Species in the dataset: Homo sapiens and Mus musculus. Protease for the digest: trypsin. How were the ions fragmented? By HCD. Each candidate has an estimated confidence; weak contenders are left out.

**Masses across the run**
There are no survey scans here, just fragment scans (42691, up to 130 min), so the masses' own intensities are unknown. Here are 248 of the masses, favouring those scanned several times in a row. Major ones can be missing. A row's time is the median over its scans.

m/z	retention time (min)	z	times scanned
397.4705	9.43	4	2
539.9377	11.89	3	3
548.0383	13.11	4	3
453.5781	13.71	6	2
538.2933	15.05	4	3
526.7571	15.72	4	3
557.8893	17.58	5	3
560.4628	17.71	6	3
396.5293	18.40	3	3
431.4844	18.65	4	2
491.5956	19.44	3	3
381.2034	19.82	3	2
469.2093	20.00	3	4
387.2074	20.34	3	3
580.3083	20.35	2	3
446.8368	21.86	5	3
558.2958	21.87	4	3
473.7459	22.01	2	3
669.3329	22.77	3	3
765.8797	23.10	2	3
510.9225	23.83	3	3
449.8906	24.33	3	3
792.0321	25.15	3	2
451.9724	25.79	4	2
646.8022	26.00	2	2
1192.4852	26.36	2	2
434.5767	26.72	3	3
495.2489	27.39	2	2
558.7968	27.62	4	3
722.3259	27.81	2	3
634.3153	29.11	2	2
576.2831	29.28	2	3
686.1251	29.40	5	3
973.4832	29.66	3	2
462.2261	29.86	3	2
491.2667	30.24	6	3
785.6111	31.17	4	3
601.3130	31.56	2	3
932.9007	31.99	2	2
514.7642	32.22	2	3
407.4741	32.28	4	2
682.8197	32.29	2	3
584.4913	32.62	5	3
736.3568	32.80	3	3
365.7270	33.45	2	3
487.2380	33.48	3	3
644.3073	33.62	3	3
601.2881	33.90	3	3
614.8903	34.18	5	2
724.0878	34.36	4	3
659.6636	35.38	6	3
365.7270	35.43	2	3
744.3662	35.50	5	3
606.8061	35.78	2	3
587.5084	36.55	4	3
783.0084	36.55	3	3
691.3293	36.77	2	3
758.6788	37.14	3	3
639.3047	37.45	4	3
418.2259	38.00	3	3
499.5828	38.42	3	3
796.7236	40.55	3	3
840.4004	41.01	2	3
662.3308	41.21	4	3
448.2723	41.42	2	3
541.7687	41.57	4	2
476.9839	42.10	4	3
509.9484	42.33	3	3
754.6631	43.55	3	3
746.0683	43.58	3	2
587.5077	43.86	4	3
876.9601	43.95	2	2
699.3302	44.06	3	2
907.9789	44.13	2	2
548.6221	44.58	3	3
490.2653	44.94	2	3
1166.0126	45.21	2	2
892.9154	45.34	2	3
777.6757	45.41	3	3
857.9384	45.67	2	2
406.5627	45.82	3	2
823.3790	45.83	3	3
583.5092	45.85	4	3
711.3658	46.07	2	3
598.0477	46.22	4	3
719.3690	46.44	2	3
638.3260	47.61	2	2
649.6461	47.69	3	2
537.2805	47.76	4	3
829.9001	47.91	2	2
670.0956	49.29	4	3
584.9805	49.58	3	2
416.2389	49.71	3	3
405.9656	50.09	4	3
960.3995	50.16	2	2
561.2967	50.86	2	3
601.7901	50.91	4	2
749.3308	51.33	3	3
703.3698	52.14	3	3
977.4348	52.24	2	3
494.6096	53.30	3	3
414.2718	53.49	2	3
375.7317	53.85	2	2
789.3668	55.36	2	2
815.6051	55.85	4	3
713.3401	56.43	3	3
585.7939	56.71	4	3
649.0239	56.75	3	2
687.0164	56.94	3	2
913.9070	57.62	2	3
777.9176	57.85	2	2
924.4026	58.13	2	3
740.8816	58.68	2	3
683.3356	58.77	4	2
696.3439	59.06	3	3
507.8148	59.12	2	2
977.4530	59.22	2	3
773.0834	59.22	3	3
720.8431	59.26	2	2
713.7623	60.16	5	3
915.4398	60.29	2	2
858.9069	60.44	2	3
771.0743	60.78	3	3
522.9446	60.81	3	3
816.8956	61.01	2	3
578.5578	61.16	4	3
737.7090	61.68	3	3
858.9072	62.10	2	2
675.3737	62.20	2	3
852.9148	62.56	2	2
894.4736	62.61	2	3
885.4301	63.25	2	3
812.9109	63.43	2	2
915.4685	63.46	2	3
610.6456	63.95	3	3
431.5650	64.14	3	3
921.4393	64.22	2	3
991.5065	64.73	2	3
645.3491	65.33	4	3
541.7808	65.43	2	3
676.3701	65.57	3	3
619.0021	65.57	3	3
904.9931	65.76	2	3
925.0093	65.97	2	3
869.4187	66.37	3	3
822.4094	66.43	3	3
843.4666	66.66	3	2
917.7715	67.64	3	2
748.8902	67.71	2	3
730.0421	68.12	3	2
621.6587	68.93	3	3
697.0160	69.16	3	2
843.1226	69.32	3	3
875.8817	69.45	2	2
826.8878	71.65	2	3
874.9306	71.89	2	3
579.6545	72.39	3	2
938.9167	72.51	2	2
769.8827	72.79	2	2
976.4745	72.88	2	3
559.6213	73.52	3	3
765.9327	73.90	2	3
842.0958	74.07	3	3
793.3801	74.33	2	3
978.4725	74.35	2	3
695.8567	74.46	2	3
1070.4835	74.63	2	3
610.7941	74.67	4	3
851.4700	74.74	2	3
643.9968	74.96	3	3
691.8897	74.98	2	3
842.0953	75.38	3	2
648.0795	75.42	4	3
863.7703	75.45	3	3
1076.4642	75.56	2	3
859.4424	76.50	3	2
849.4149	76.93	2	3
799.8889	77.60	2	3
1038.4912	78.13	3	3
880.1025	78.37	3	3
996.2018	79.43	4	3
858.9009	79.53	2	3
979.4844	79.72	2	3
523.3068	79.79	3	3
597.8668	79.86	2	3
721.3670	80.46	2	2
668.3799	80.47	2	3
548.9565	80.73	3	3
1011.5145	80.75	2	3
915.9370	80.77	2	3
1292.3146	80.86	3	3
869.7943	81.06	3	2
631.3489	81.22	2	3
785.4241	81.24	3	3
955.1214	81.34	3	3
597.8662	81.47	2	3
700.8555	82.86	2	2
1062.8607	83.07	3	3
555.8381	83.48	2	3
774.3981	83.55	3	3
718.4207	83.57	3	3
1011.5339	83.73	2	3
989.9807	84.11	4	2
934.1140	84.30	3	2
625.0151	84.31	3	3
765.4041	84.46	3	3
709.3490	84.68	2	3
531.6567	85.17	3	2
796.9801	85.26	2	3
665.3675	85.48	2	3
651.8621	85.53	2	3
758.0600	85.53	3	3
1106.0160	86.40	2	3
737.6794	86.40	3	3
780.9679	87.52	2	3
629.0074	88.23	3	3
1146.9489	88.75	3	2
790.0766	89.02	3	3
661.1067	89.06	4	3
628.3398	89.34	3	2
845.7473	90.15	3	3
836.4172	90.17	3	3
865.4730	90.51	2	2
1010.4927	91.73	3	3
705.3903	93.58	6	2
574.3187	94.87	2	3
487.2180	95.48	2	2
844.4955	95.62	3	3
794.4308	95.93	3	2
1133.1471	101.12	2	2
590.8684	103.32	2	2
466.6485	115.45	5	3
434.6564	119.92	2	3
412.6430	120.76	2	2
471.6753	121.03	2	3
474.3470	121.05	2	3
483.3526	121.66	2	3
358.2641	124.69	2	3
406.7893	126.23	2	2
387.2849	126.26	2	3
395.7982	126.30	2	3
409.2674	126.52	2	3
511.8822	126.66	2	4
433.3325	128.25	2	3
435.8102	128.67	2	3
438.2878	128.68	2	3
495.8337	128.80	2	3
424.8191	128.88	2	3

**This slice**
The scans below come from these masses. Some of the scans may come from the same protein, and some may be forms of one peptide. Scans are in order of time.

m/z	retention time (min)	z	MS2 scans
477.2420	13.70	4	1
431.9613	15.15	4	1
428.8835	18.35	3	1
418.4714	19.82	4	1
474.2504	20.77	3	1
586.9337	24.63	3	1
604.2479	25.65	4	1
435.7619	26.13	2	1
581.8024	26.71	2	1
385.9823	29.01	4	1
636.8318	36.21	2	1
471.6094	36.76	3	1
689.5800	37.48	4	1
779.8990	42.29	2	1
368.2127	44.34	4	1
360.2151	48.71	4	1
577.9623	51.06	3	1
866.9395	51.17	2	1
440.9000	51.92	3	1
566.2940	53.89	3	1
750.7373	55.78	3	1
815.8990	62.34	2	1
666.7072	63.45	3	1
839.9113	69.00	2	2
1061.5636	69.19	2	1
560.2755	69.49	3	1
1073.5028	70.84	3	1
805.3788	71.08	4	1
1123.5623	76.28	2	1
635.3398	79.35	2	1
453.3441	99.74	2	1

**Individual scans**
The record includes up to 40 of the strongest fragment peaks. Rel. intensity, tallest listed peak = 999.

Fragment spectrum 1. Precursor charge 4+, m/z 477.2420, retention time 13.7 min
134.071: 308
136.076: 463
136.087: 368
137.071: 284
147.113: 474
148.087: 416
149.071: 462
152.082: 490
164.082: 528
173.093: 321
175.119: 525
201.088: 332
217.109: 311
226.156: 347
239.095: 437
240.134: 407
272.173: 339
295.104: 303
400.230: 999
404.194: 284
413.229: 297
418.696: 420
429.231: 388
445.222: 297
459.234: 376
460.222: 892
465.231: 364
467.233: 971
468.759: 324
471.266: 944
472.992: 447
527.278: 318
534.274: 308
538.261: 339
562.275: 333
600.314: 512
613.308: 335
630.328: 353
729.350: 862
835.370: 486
Match: EGTDKANHVPKEEAGAPR (prob. 0.99)
From: Liprin-alpha-3 (PPFIA3, O75145)
Peak annotations:
y1 175.12
y2 272.17
y4 400.23
y8++ 429.23
y13+++ 459.23
y5 471.27
p-NH3++++ 472.99
y10++ 527.28
y6 600.31
y7 729.35
b8-H2O 835.37

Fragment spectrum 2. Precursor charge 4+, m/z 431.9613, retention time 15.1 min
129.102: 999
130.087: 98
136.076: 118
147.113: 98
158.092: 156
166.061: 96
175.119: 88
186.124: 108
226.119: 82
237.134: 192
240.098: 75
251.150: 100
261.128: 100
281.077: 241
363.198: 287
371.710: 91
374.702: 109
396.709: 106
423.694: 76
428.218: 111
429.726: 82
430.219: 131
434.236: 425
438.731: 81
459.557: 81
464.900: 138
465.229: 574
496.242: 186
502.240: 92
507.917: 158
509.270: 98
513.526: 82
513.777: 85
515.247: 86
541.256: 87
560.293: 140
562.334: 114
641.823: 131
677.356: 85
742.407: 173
Match: NAEQYKDQADKASTR (prob. 0.99)
From: Myosin-9 (MYH9, P35579)
Peak annotations:
imm Y 136.08
a2 158.09
y1 175.12
y3 363.20
y7++ 374.70
y11+++ 428.22
y8-H2O++ 429.73
y8-NH3++ 430.22
y4 434.24
y8++ 438.73
y9++ 496.24
y10++ 560.29
y5 562.33
y11++ 641.82
y6 677.36

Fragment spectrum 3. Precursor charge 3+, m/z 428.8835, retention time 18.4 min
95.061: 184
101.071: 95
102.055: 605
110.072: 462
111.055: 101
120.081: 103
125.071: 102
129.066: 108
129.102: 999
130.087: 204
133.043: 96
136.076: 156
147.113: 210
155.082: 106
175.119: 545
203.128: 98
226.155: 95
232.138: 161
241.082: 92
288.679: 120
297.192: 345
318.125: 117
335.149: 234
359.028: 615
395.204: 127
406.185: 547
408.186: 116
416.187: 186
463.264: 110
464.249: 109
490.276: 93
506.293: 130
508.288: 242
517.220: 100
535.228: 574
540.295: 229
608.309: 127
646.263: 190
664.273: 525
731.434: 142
Match: KHELLEEAC(cam)R (prob. 0.99)
From: Liprin-alpha-3 (PPFIA3, O75145)
Peak annotations:
imm E 102.06
imm H 110.07
b2-NH3++ 125.07
imm C(cam) 133.04
y1 175.12
y2-NH3 318.13
y2 335.15
b3 395.20
y3 406.19
b4-H2O 490.28
b4 508.29
y4-H2O 517.22
y4 535.23
y5-H2O 646.26
y5 664.27

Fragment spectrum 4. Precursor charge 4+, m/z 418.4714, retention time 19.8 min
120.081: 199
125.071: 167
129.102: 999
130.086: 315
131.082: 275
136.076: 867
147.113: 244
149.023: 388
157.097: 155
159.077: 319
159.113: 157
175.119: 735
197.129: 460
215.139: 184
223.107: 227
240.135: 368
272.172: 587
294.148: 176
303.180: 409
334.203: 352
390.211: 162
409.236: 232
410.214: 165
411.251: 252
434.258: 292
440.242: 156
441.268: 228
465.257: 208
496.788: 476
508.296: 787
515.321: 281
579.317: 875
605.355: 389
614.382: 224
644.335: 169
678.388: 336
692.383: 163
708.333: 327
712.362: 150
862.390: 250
Match: KRLESDSYSPPHVR (prob. 0.90)
From: Ral GTPase-activating protein subunit beta (RALGAPB, Q86X10)
Peak annotations:
imm Y 136.08
y1 175.12
y5++ 303.18
y3 411.25
y4 508.30
y5 605.36
y6 692.38
b6-NH3 712.36

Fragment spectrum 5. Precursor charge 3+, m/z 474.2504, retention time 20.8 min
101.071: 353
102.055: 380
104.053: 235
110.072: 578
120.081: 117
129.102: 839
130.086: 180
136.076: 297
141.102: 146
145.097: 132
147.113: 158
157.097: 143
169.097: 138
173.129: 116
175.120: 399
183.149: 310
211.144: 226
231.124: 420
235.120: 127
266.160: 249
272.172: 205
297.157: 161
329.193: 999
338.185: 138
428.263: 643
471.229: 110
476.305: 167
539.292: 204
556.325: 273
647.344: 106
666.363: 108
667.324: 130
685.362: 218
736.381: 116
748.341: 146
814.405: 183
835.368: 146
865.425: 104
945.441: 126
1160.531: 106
Match: KHPLMEEQVGPR (prob. 0.99)
From: Semaphorin-4C (SEMA4C, Q9C0C4)
Peak annotations:
imm Q 101.07
imm E 102.06
imm M 104.05
imm H 110.07
int VG-CO 129.10
int VG 157.10
y1 175.12
int PL-CO 183.15
int PL 211.14
int HP 235.12
b2 266.16
y2 272.17
y3 329.19
y4 428.26
int PLME 471.23
y5-NH3 539.29
y5 556.33
y6 685.36
b6 736.38
y7 814.41
b7 865.43
y8 945.44

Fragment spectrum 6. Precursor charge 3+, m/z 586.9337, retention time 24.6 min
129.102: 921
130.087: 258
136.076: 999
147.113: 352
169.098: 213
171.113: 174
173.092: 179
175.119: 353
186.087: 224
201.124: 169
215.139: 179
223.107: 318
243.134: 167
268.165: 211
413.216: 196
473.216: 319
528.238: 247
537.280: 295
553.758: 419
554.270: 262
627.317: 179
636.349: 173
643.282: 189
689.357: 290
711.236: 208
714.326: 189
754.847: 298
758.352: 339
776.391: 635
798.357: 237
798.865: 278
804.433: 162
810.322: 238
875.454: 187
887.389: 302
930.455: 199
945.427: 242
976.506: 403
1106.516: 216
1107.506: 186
Match: YSSVSEPAKVSEC(cam)C(cam)R (prob. 0.90)
From: Phospholipase A-2-activating protein (PLAA, Q9Y263)
Peak annotations:
imm Y 136.08
y1 175.12
a2 223.11
y9++ 553.76
y13++ 754.85
y14++ 798.36
y14++ isotope 798.87
y6 810.32
y9 1106.52

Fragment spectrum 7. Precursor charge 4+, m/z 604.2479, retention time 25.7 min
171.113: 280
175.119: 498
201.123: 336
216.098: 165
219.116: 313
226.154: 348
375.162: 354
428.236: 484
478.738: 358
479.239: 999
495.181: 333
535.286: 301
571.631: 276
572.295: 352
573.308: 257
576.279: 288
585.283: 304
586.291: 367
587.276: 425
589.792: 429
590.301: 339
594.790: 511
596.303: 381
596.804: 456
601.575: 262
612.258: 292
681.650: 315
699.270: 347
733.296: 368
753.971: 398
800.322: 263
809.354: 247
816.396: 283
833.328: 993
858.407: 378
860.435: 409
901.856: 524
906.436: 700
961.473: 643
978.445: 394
Match: HQC(cam)SVHAEC(cam)RDYATGFC(cam)C(cam)R (prob. 0.90)
From: Nidogen-1 (Nid1, P10493, Mus musculus)
Peak annotations:
y1 175.12
b6++ 375.16
y3 495.18
y14+++ 601.58
b5 612.26
y5 699.27
y11++ 733.30
y6 800.32
y13++ 833.33
y14++ 901.86

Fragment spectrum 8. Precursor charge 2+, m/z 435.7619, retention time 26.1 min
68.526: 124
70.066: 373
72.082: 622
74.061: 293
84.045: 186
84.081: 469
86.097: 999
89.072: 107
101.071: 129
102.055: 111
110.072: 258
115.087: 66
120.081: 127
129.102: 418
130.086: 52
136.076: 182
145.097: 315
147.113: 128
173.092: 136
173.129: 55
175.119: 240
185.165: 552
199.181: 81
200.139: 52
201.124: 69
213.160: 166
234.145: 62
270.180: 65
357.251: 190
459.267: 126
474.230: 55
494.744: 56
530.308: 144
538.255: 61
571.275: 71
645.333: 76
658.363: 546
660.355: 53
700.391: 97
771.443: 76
Match: VLGAAGAVGR (prob. 0.99)
From: Proline-rich protein 36 (PRR36, Q9H6K5)
Peak annotations:
imm V 72.08
imm L/I 86.10
y1 175.12
a2 185.17
b2 213.16
b3 270.18
y5 459.27
y6 530.31
y8 658.36
y9 771.44

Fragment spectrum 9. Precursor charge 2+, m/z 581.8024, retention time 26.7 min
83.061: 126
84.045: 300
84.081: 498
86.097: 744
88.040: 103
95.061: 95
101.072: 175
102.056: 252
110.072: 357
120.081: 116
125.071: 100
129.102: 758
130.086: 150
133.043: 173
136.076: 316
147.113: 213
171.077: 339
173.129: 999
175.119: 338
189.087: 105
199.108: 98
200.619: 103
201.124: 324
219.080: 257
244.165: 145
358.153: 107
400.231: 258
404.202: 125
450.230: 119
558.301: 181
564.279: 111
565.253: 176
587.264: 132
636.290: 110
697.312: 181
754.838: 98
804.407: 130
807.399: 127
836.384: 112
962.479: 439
Match: TVSASSTGDLPK (prob. 0.90)
From: SRSF protein kinase 2 (SRPK2, P78362)
Peak annotations:
imm K-NH3 84.08
imm L/I 86.10
imm D 88.04
y1-H2O 129.10
y1-NH3 130.09
y1 147.11
a2 173.13
b2 201.12
y2 244.17
y8 804.41
y10 962.48

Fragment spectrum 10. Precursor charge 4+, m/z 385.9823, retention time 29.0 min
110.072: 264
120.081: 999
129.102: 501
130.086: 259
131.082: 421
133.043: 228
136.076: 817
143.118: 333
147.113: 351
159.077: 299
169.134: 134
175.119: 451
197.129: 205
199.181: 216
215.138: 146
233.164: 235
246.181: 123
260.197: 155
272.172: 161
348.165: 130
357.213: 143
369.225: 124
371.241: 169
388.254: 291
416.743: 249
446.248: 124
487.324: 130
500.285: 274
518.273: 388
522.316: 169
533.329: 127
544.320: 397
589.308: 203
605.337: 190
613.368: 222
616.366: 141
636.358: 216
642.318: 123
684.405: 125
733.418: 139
Match: KKVEAQLQELQVK (prob. 0.99)
From: Myosin-9 (MYH9, P35579)
Peak annotations:
b2++ 129.10
y1-NH3 130.09
y1 147.11
y2 246.18
y3-NH3 357.21
y4 487.32
y5 616.37
b6 684.41

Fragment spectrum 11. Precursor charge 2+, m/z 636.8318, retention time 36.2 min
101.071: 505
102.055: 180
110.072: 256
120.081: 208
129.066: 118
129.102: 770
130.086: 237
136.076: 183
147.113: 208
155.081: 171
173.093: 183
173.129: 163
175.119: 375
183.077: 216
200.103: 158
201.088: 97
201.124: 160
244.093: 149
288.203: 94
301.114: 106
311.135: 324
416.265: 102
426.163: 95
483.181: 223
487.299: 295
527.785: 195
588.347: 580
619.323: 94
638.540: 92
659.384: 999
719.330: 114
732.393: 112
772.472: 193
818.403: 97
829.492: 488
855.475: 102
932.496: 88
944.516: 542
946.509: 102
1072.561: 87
Match: EAQDGLATAQLR (prob. 0.99)
From: Liprin-alpha-3 (PPFIA3, O75145)
Peak annotations:
imm Q 101.07
a1 102.06
a2 173.09
y1 175.12
b2-H2O 183.08
int AQ 200.10
b2 201.09
int QD 244.09
y2 288.20
int QDG 301.11
b3-H2O 311.14
y3 416.27
b4-H2O 426.16
b5-H2O 483.18
y4 487.30
y10-H2O++ 527.79
y5 588.35
y6 659.38
y7 772.47
y8 829.49
y9 944.52

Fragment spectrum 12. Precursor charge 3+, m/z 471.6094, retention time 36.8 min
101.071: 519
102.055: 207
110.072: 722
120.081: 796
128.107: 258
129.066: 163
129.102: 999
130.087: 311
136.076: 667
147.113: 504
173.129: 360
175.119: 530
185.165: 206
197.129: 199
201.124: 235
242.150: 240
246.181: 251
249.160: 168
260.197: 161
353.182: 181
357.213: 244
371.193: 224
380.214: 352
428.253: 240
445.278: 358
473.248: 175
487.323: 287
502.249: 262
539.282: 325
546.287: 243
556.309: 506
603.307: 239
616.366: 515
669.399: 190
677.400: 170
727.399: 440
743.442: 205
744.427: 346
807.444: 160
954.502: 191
Compared with scan 10, the neutral mass is about 128.09 Da lighter. The peaks in common include that scan's y1, y2, y4 and y5. Shifted by that mass: scan 10's b6 to 556.31 (b5 here).
Match: KVEAQLQELQVK (prob. 0.99)
From: Myosin-9 (MYH9, P35579)
Peak annotations:
imm Q 101.07
imm E 102.06
y1-H2O 129.10
y1-NH3 130.09
y1 147.11
y2 246.18
int LQE-H2O 353.18
b3 357.21
int LQE 371.19
b4 428.25
y4 487.32
b5-NH3 539.28
b5 556.31
y5 616.37
b6 669.40
y6-NH3 727.40
y6 744.43

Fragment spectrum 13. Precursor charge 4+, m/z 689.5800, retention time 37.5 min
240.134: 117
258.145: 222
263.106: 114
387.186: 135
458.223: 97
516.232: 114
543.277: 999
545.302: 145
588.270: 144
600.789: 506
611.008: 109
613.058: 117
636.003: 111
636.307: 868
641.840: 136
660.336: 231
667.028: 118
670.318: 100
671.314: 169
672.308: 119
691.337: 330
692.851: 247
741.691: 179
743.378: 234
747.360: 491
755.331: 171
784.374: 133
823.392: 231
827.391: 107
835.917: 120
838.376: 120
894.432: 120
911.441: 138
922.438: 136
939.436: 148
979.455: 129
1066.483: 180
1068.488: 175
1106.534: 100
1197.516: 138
Match: SGLEEPGKDGDGQTLAN(deam)GLGPGGDSNRR (prob. 0.90)
From: Liprin-alpha-3 (PPFIA3, O75145)
Peak annotations:
b3-H2O 240.13
b3 258.15
b4 387.19
y9++ 458.22
b5 516.23
y11++ 543.28
y12++ 600.79
y13++ 636.31
y14++ 692.85
y15++ 743.38
y23+++ 747.36
y17-NH3++ 827.39
y17++ 835.92
y20++ 979.46

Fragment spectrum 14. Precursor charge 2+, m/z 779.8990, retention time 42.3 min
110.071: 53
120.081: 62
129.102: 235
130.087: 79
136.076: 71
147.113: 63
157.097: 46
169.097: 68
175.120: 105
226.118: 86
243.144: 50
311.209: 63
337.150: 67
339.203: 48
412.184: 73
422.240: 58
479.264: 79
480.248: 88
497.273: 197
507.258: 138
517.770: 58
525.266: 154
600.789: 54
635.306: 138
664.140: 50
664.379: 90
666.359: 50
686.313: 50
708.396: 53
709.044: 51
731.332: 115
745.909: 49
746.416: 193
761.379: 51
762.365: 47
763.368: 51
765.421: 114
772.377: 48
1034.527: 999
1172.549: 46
Match: GEGPAIPGDTPPPTPR (prob. 0.90)
From: Liprin-alpha-3 (PPFIA3, O75145)
Peak annotations:
int PA 169.10
y1 175.12
int GPA 226.12
int GPAI 339.20
b5 412.18
a6 497.27
b6-H2O 507.26
y10++ 517.77
b6 525.27
y6 664.38
y7 765.42
y10 1034.53

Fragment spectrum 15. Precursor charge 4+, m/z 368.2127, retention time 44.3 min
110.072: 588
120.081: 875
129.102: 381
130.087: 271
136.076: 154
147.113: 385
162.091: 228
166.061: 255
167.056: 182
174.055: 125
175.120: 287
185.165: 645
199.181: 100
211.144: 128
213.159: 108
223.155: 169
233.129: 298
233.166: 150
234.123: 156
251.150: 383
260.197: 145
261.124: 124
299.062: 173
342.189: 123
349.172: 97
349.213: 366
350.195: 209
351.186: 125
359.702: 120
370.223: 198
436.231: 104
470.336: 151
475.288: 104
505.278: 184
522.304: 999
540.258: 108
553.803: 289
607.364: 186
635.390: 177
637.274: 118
Match: LLHPPSHW(diox)PLIK (prob. 0.35)
From: Catenin beta-1 (CTNNB1, P35222), if the peptide is right
Peak annotations:
imm H 110.07
y1-H2O 129.10
y1-NH3 130.09
y1 147.11
a2 199.18
y2 260.20
y4 470.34
y8++ 505.28
y9++ 553.80
int PPSHW(diox) 637.27

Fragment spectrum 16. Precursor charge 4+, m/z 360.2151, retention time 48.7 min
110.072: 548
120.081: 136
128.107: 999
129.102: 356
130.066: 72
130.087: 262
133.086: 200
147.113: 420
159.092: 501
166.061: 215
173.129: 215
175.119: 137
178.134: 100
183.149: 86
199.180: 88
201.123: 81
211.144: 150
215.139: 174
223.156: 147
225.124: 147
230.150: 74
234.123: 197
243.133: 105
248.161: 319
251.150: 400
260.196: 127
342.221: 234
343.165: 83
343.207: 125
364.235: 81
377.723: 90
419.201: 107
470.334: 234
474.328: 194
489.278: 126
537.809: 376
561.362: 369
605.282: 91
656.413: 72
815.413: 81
Match: LLHPPSHWPLIK (prob. 0.95)
From: Catenin beta-1 (CTNNB1, P35222)
Peak annotations:
imm H 110.07
y1-H2O 129.10
y1-NH3 130.09
y1 147.11
imm W 159.09
a2 199.18
y2 260.20
b3 364.24
int HPPS 419.20
y4 470.33
y8++ 489.28
y9++ 537.81
int PPSHW 605.28
y5 656.41

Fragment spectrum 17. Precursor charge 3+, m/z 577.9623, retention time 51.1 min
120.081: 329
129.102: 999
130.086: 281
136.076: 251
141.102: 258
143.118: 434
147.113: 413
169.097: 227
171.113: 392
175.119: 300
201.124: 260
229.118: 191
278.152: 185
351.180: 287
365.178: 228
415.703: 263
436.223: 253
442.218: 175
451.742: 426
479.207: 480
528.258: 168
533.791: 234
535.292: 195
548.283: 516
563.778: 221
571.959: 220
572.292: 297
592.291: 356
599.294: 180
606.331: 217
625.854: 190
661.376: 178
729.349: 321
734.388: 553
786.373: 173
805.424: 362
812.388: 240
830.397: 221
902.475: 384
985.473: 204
Match: TEFTLRGFSSAKEMK (prob. 0.99)
From: Matrilin-2 (Matn2, O08746, Mus musculus)
Peak annotations:
imm F 120.08
y1-H2O 129.10
y1-NH3 130.09
y1 147.11
y2 278.15
b4 479.21
y4 535.29
b10++ 563.78
p-H2O+++ 571.96
p-NH3+++ 572.29
b5 592.29
b11++ 599.29
y5 606.33
b7 805.42

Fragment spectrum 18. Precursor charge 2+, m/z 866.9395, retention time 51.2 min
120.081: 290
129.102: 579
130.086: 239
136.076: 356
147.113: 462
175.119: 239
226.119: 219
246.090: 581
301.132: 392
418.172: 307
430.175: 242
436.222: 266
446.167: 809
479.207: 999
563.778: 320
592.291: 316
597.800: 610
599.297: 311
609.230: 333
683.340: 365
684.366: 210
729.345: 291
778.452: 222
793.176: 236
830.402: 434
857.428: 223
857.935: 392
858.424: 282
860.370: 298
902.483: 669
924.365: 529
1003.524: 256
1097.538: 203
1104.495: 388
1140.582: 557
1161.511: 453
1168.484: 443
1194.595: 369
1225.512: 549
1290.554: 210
Match: TEFTLRGFSSAKEMK at M+1 (prob. 0.45)
From: Matrilin-2 (Matn2, O08746, Mus musculus), if the peptide is right
Peak annotations:
imm F 120.08
y1-H2O 129.10
y1-NH3 130.09
y1 147.11
b4 479.21
b10++ 563.78
b5 592.29
b11++ 599.30
p-H2O++ 857.43
p-NH3++ 857.94
y10 1140.58

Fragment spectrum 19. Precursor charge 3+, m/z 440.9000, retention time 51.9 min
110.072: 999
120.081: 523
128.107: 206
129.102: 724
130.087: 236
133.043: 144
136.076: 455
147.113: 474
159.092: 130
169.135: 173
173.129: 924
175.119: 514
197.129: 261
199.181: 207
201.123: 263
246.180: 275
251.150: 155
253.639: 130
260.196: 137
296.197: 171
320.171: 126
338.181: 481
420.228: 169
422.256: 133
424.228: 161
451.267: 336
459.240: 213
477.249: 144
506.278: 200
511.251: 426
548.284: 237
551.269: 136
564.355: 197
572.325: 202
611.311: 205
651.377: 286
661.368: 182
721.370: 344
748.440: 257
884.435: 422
Match: VSLHYGIMC(cam)LK (prob. 0.99)
From: Liprin-alpha-3 (PPFIA3, O75145)
Peak annotations:
imm H 110.07
y1-H2O 129.10
y1-NH3 130.09
imm C(cam) 133.04
imm Y 136.08
y1 147.11
y2 260.20
int SLH-H2O 320.17
int SLH 338.18
y3 420.23
y8++ 511.25
y4 551.27
y10++ 611.31
y6 721.37
y7 884.44

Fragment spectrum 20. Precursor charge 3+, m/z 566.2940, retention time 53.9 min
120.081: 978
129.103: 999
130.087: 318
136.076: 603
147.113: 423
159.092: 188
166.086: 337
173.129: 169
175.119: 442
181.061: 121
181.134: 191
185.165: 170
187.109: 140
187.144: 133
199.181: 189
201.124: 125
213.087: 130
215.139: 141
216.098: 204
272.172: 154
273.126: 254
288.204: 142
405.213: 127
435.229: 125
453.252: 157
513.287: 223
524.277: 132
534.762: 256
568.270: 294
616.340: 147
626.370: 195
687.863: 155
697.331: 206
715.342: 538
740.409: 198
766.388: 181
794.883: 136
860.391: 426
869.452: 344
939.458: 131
Match: RQEVINELFYTER (prob. 0.99)
From: Rho guanine nucleotide exchange factor 12 (ARHGEF12, Q9NZN5)
Peak annotations:
imm F 120.08
imm Y 136.08
y1 175.12
y3 405.21
b7++ 435.23
b4 513.29
y4 568.27
b5 626.37
y5-H2O 697.33
y5 715.34
b6 740.41
b7 869.45
y7-H2O 939.46

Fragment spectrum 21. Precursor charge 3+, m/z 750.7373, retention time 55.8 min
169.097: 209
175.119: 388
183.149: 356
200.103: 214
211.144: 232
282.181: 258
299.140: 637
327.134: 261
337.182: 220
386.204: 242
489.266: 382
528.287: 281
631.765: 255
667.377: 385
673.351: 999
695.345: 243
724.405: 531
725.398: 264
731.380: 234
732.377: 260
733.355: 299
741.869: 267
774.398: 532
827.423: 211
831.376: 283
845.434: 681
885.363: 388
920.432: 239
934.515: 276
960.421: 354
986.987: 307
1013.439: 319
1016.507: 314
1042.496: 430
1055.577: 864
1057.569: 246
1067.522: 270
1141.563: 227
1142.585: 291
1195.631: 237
Match: KDAAPALGPLSSSPLATPSPSGTK (prob. 0.90)
From: Proline-rich protein 36 (PRR36, Q9H6K5)
Peak annotations:
int AP 169.10
int PL-CO 183.15
int PL 211.14
int PAL 282.18
y7++ 337.18
b4 386.20
y5 489.27
y11++ 528.29
b7 667.38
y7 673.35
b8 724.41
y8 774.40
y9-H2O 827.42
y9 845.43
y11 1055.58
b13 1195.63

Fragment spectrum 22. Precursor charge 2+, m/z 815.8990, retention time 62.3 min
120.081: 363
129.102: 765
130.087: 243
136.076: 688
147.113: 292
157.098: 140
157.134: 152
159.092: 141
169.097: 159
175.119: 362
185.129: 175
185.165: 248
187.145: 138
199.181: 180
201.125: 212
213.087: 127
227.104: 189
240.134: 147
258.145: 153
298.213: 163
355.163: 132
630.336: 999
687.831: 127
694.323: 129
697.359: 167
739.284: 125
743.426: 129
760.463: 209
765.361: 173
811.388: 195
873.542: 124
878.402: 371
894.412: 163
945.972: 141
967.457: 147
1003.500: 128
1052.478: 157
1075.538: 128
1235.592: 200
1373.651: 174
Match: GVTPDSAEMLPPNFR (prob. 0.90)
From: Liprin-alpha-3 (PPFIA3, O75145)
Peak annotations:
imm F 120.08
a2 129.10
b2 157.10
y1 175.12
b3-H2O 240.13
b3 258.15
y5 630.34
y6 743.43
y8 1003.50
y12 1373.65

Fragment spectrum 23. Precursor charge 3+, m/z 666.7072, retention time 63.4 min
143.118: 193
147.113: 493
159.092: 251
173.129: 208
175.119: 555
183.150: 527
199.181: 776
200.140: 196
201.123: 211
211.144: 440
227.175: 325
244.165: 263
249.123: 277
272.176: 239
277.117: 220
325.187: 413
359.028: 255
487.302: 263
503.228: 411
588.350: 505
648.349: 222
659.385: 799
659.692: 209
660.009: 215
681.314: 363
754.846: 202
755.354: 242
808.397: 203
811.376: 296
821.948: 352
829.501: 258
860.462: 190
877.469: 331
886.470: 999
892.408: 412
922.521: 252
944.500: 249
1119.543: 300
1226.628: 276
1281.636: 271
Against scan 11, the neutral mass is about 725.45 Da heavier. Recurring here: that scan's y1, y4, y5, y6, y8 and y9.
Match: LLETLREAQDGLATAQLR (prob. 0.99)
From: Liprin-alpha-3 (PPFIA3, O75145)
Peak annotations:
y1 175.12
a2 199.18
b2 227.18
y4 487.30
y5 588.35
y6 659.39
y15++ 821.95
y8 829.50
y16-H2O++ 877.47
y16++ 886.47
y9 944.50
b11 1226.63

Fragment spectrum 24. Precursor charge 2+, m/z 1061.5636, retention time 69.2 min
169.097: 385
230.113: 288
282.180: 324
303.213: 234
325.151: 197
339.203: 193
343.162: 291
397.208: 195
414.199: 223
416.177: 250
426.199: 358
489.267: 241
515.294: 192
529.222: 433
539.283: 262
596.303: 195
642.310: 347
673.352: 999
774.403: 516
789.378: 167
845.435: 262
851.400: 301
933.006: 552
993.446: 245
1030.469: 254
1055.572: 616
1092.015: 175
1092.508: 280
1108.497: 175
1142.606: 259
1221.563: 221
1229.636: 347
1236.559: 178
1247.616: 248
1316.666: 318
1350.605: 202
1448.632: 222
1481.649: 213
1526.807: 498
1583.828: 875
Against scan 21, this peptide measures about 128.08 Da lighter. Shared peaks include scan 21's y5, y7, y8, y9 and y11.
Match: DAAPALGPLSSSPLATPSPSGTK (prob. 0.90)
From: Proline-rich protein 36 (PRR36, Q9H6K5)
Peak annotations:
int AP 169.10
a3 230.11
int PAL 282.18
int PALG 339.20
int PSGT 343.16
b5 426.20
y5 489.27
b6 539.28
b7 596.30
y7 673.35
y8 774.40
y9 845.44
y20++ 933.01
y11 1055.57
y12 1142.61
y13 1229.64
y14 1316.67
y16 1526.81
y17 1583.83

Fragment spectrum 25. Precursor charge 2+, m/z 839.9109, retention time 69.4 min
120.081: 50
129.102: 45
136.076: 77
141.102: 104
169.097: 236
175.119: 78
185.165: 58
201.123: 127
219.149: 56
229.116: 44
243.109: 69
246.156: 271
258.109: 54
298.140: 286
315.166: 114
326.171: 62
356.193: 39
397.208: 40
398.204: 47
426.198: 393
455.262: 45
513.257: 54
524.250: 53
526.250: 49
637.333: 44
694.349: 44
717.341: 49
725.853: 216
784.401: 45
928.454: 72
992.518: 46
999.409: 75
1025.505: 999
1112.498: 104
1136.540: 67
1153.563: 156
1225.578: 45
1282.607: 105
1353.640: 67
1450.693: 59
Match: DLPAEQPGSFLYDAR (prob. 0.99)
From: Semaphorin-4C (SEMA4C, Q9C0C4)
Peak annotations:
imm F 120.08
imm Y 136.08
int PA-CO 141.10
int PA 169.10
y1 175.12
a2 201.12
b2 229.12
y2 246.16
int EQ 258.11
int PAE 298.14
b3 326.17
b4 397.21
int PAEQ 426.20
y9++ 513.26
y4 524.25
b5 526.25
y5 637.33
y13-NH3++ 717.34
y13++ 725.85
y6 784.40
y8 928.45
y9 1025.51
y10-NH3 1136.54
y10 1153.56
y11 1282.61
y12 1353.64
y13 1450.69
Looks chimeric with: VINQILTEMDGMSTK (2+, m/z 840.43): b4 455.26, y9 999.41, y10 1112.50, y11 1225.58

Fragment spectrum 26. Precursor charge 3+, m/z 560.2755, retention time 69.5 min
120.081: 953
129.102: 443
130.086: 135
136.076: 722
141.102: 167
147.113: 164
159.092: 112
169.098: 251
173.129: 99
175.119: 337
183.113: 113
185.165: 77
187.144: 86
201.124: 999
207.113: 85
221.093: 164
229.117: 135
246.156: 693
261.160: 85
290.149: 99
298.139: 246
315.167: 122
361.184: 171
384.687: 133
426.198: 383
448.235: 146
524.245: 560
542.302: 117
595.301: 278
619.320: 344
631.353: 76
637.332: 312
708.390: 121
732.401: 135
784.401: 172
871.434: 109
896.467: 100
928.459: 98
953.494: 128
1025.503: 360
Same neutral mass as scan 25, in a different charge state and at about the same time. The peaks in common include that scan's b2, y1, y2, y4, y5, y6, y8 and y9.
Match: DLPAEQPGSFLYDAR (prob. 0.99)
From: Semaphorin-4C (SEMA4C, Q9C0C4)
Peak annotations:
imm F 120.08
imm Y 136.08
int PA-CO 141.10
int PA 169.10
y1 175.12
a2 201.12
b2 229.12
y2 246.16
int FL 261.16
int PAE 298.14
y3 361.18
int PAEQ 426.20
y4 524.25
y5-H2O 619.32
y5 637.33
y6 784.40
y7 871.43
y8 928.46
y9 1025.50

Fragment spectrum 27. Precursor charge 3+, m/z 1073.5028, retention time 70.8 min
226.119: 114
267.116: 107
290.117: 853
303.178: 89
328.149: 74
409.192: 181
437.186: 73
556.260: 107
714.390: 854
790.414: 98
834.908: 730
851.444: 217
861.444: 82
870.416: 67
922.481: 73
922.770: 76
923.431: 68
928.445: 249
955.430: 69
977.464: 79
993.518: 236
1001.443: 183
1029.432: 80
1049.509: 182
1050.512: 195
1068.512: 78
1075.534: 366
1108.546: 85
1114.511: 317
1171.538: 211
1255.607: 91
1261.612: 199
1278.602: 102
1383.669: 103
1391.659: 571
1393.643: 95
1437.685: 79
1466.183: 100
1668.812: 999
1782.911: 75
Match: AAM(ox)FPETLDEGMQIPSTQFDAAHPTNVQR (prob. 0.99)
From: Catenin beta-1 (CTNNB1, P35222)
Peak annotations:
b3-CH4SO 226.12
b3 290.12
y2 303.18
int PET 328.15
a4 409.19
b4 437.19
int PETLD 556.26
y6 714.39
y15++ 834.91
y7 851.44
y8 922.48
b9-CH4SO 928.45
y9 993.52
y19++ 1049.51
y10 1108.55
y21++ 1171.54
y11 1255.61
y23++ 1278.60
y12 1383.67
y25++ 1391.66
y15 1668.81

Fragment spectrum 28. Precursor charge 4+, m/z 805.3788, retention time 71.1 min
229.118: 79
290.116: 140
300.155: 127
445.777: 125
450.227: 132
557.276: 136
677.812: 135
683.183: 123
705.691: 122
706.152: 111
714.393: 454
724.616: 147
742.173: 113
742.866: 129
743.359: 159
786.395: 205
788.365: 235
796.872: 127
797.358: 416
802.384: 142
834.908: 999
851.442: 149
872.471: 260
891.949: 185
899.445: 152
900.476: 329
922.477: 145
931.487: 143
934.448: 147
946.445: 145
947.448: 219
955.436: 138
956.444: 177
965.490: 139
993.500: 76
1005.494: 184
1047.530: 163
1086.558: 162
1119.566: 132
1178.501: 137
Same neutral mass as scan 27, in a different charge state and at about the same time. Shared peaks include that scan's b3, y6, y7, y8 and y15++.
Match: AAM(ox)FPETLDEGMQIPSTQFDAAHPTNVQR (prob. 0.85)
From: Catenin beta-1 (CTNNB1, P35222)
Peak annotations:
b3 290.12
y6 714.39
y13++ 742.87
y14++ 786.40
y15++ 834.91
y7 851.44
y8 922.48
b11 1178.50

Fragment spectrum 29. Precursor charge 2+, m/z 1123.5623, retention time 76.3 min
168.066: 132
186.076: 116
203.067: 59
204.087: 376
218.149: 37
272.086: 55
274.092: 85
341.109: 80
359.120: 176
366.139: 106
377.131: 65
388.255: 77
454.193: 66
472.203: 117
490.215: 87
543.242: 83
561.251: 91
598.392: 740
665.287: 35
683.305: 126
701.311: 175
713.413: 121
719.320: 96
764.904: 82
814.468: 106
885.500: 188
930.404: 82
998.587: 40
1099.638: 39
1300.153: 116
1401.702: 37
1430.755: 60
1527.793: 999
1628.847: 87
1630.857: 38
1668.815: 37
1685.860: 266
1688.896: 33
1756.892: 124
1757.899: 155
Match: DSSSLAGTPSDETLATDPLGLAK (prob. 0.99)
From: Liprin-alpha-3 (PPFIA3, O75145)
Peak annotations:
b2 203.07
y2 218.15
b3-H2O 272.09
b4-H2O 359.12
b4 377.13
y4 388.26
b5-H2O 472.20
b5 490.22
b6-H2O 543.24
b6 561.25
y6 598.39
b8-H2O 701.31
y7 713.41
b8 719.32
y8 814.47
y9 885.50
y10 998.59
y11 1099.64
y14 1430.76
y15 1527.79
y16 1628.85
y17-NH3 1668.82
y17 1685.86
y18 1756.89
y18 isotope 1757.90

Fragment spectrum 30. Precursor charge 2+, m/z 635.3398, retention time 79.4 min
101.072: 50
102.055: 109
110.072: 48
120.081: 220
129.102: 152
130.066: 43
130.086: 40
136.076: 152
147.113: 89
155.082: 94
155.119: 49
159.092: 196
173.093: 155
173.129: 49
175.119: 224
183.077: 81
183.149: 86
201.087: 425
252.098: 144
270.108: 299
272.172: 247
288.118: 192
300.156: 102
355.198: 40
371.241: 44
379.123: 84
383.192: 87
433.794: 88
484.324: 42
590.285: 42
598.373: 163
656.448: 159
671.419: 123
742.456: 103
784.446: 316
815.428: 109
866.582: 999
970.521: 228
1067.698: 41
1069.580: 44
Match: AEVWWNLVPR (prob. 0.99)
From: Semaphorin-4C (SEMA4C, Q9C0C4)
Peak annotations:
imm E 102.06
imm W 159.09
a2 173.09
y1 175.12
b2-H2O 183.08
b2 201.09
y2 272.17
b3 300.16
y3 371.24
y4 484.32
y5 598.37
y6 784.45
y7 970.52

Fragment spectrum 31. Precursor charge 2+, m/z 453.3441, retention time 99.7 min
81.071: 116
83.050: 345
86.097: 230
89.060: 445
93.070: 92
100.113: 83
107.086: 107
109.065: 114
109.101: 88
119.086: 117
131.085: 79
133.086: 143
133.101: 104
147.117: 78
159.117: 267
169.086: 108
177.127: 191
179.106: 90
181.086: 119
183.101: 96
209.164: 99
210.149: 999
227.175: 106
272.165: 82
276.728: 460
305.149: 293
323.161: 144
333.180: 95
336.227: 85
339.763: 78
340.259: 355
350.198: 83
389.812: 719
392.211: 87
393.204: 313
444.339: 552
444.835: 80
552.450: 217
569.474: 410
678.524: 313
Match: unassigned

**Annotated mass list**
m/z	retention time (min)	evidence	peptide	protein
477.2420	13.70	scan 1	EGTDKANHVPKEEAGAPR	PPFIA3
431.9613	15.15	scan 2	NAEQYKDQADKASTR	MYH9
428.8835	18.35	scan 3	KHELLEEAC(cam)R	PPFIA3
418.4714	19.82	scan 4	KRLESDSYSPPHVR	RALGAPB
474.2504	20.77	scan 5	KHPLMEEQVGPR	SEMA4C
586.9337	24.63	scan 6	YSSVSEPAKVSEC(cam)C(cam)R	PLAA
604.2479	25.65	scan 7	HQC(cam)SVHAEC(cam)RDYATGFC(cam)C(cam)R	Nid1
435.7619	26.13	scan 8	VLGAAGAVGR	PRR36
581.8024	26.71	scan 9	TVSASSTGDLPK	SRPK2
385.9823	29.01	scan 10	KKVEAQLQELQVK	MYH9
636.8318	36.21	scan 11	EAQDGLATAQLR	PPFIA3
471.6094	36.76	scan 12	KVEAQLQELQVK	MYH9
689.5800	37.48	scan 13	SGLEEPGKDGDGQTLAN(deam)GLGPGGDSNRR	PPFIA3
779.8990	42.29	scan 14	GEGPAIPGDTPPPTPR	PPFIA3
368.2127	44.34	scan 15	LLHPPSHW(diox)PLIK (only a guess)	CTNNB1, if the peptide is right
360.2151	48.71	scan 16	LLHPPSHWPLIK	CTNNB1
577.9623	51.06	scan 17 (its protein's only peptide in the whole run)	TEFTLRGFSSAKEMK	Matn2 (rests on one peptide)
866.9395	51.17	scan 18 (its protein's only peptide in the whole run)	TEFTLRGFSSAKEMK at M+1 (only a guess)	Matn2, if the peptide is right (rests on one peptide)
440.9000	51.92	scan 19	VSLHYGIMC(cam)LK	PPFIA3
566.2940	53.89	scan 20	RQEVINELFYTER	ARHGEF12
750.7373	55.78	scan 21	KDAAPALGPLSSSPLATPSPSGTK	PRR36
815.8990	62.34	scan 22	GVTPDSAEMLPPNFR	PPFIA3
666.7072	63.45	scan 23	LLETLREAQDGLATAQLR	PPFIA3
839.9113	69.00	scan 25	DLPAEQPGSFLYDAR	SEMA4C
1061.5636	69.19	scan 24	DAAPALGPLSSSPLATPSPSGTK	PRR36
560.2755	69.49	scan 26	DLPAEQPGSFLYDAR	SEMA4C
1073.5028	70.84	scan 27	AAM(ox)FPETLDEGMQIPSTQFDAAHPTNVQR	CTNNB1
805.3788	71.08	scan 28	AAM(ox)FPETLDEGMQIPSTQFDAAHPTNVQR	CTNNB1
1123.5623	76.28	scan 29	DSSSLAGTPSDETLATDPLGLAK	PPFIA3
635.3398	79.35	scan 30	AEVWWNLVPR	SEMA4C
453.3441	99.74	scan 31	unknown	-

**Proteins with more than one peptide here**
- Scans 1, 3, 11, 13, 14, 19, 22, 23 and 29: 9 peptides of Liprin-alpha-3 (PPFIA3, O75145). These scans cover residues 42-59, 207-234, 687-720, 785-807, 821-830, 1005-1015 and 1141-1155 of its 1194 residues.
- Scans 2, 10 and 12: 3 peptides of Myosin-9 (MYH9, P35579). These scans cover residues 1248-1260 and 1857-1871 of its 1960 residues.
- Scans 5, 25, 26 and 30: 3 peptides of Semaphorin-4C (SEMA4C, Q9C0C4). These scans cover residues 21-30, 396-407 and 594-608 of its 833 residues.
- Scans 8, 21 and 24: 3 peptides of Proline-rich protein 36 (PRR36, Q9H6K5). These scans cover residues 46-55 and 290-313 of its 1346 residues.
- Scans 16, 27 and 28: 2 peptides of Catenin beta-1 (CTNNB1, P35222). These scans cover residues 96-124 and 497-508 of its 781 residues. Scan 15 may belong here too.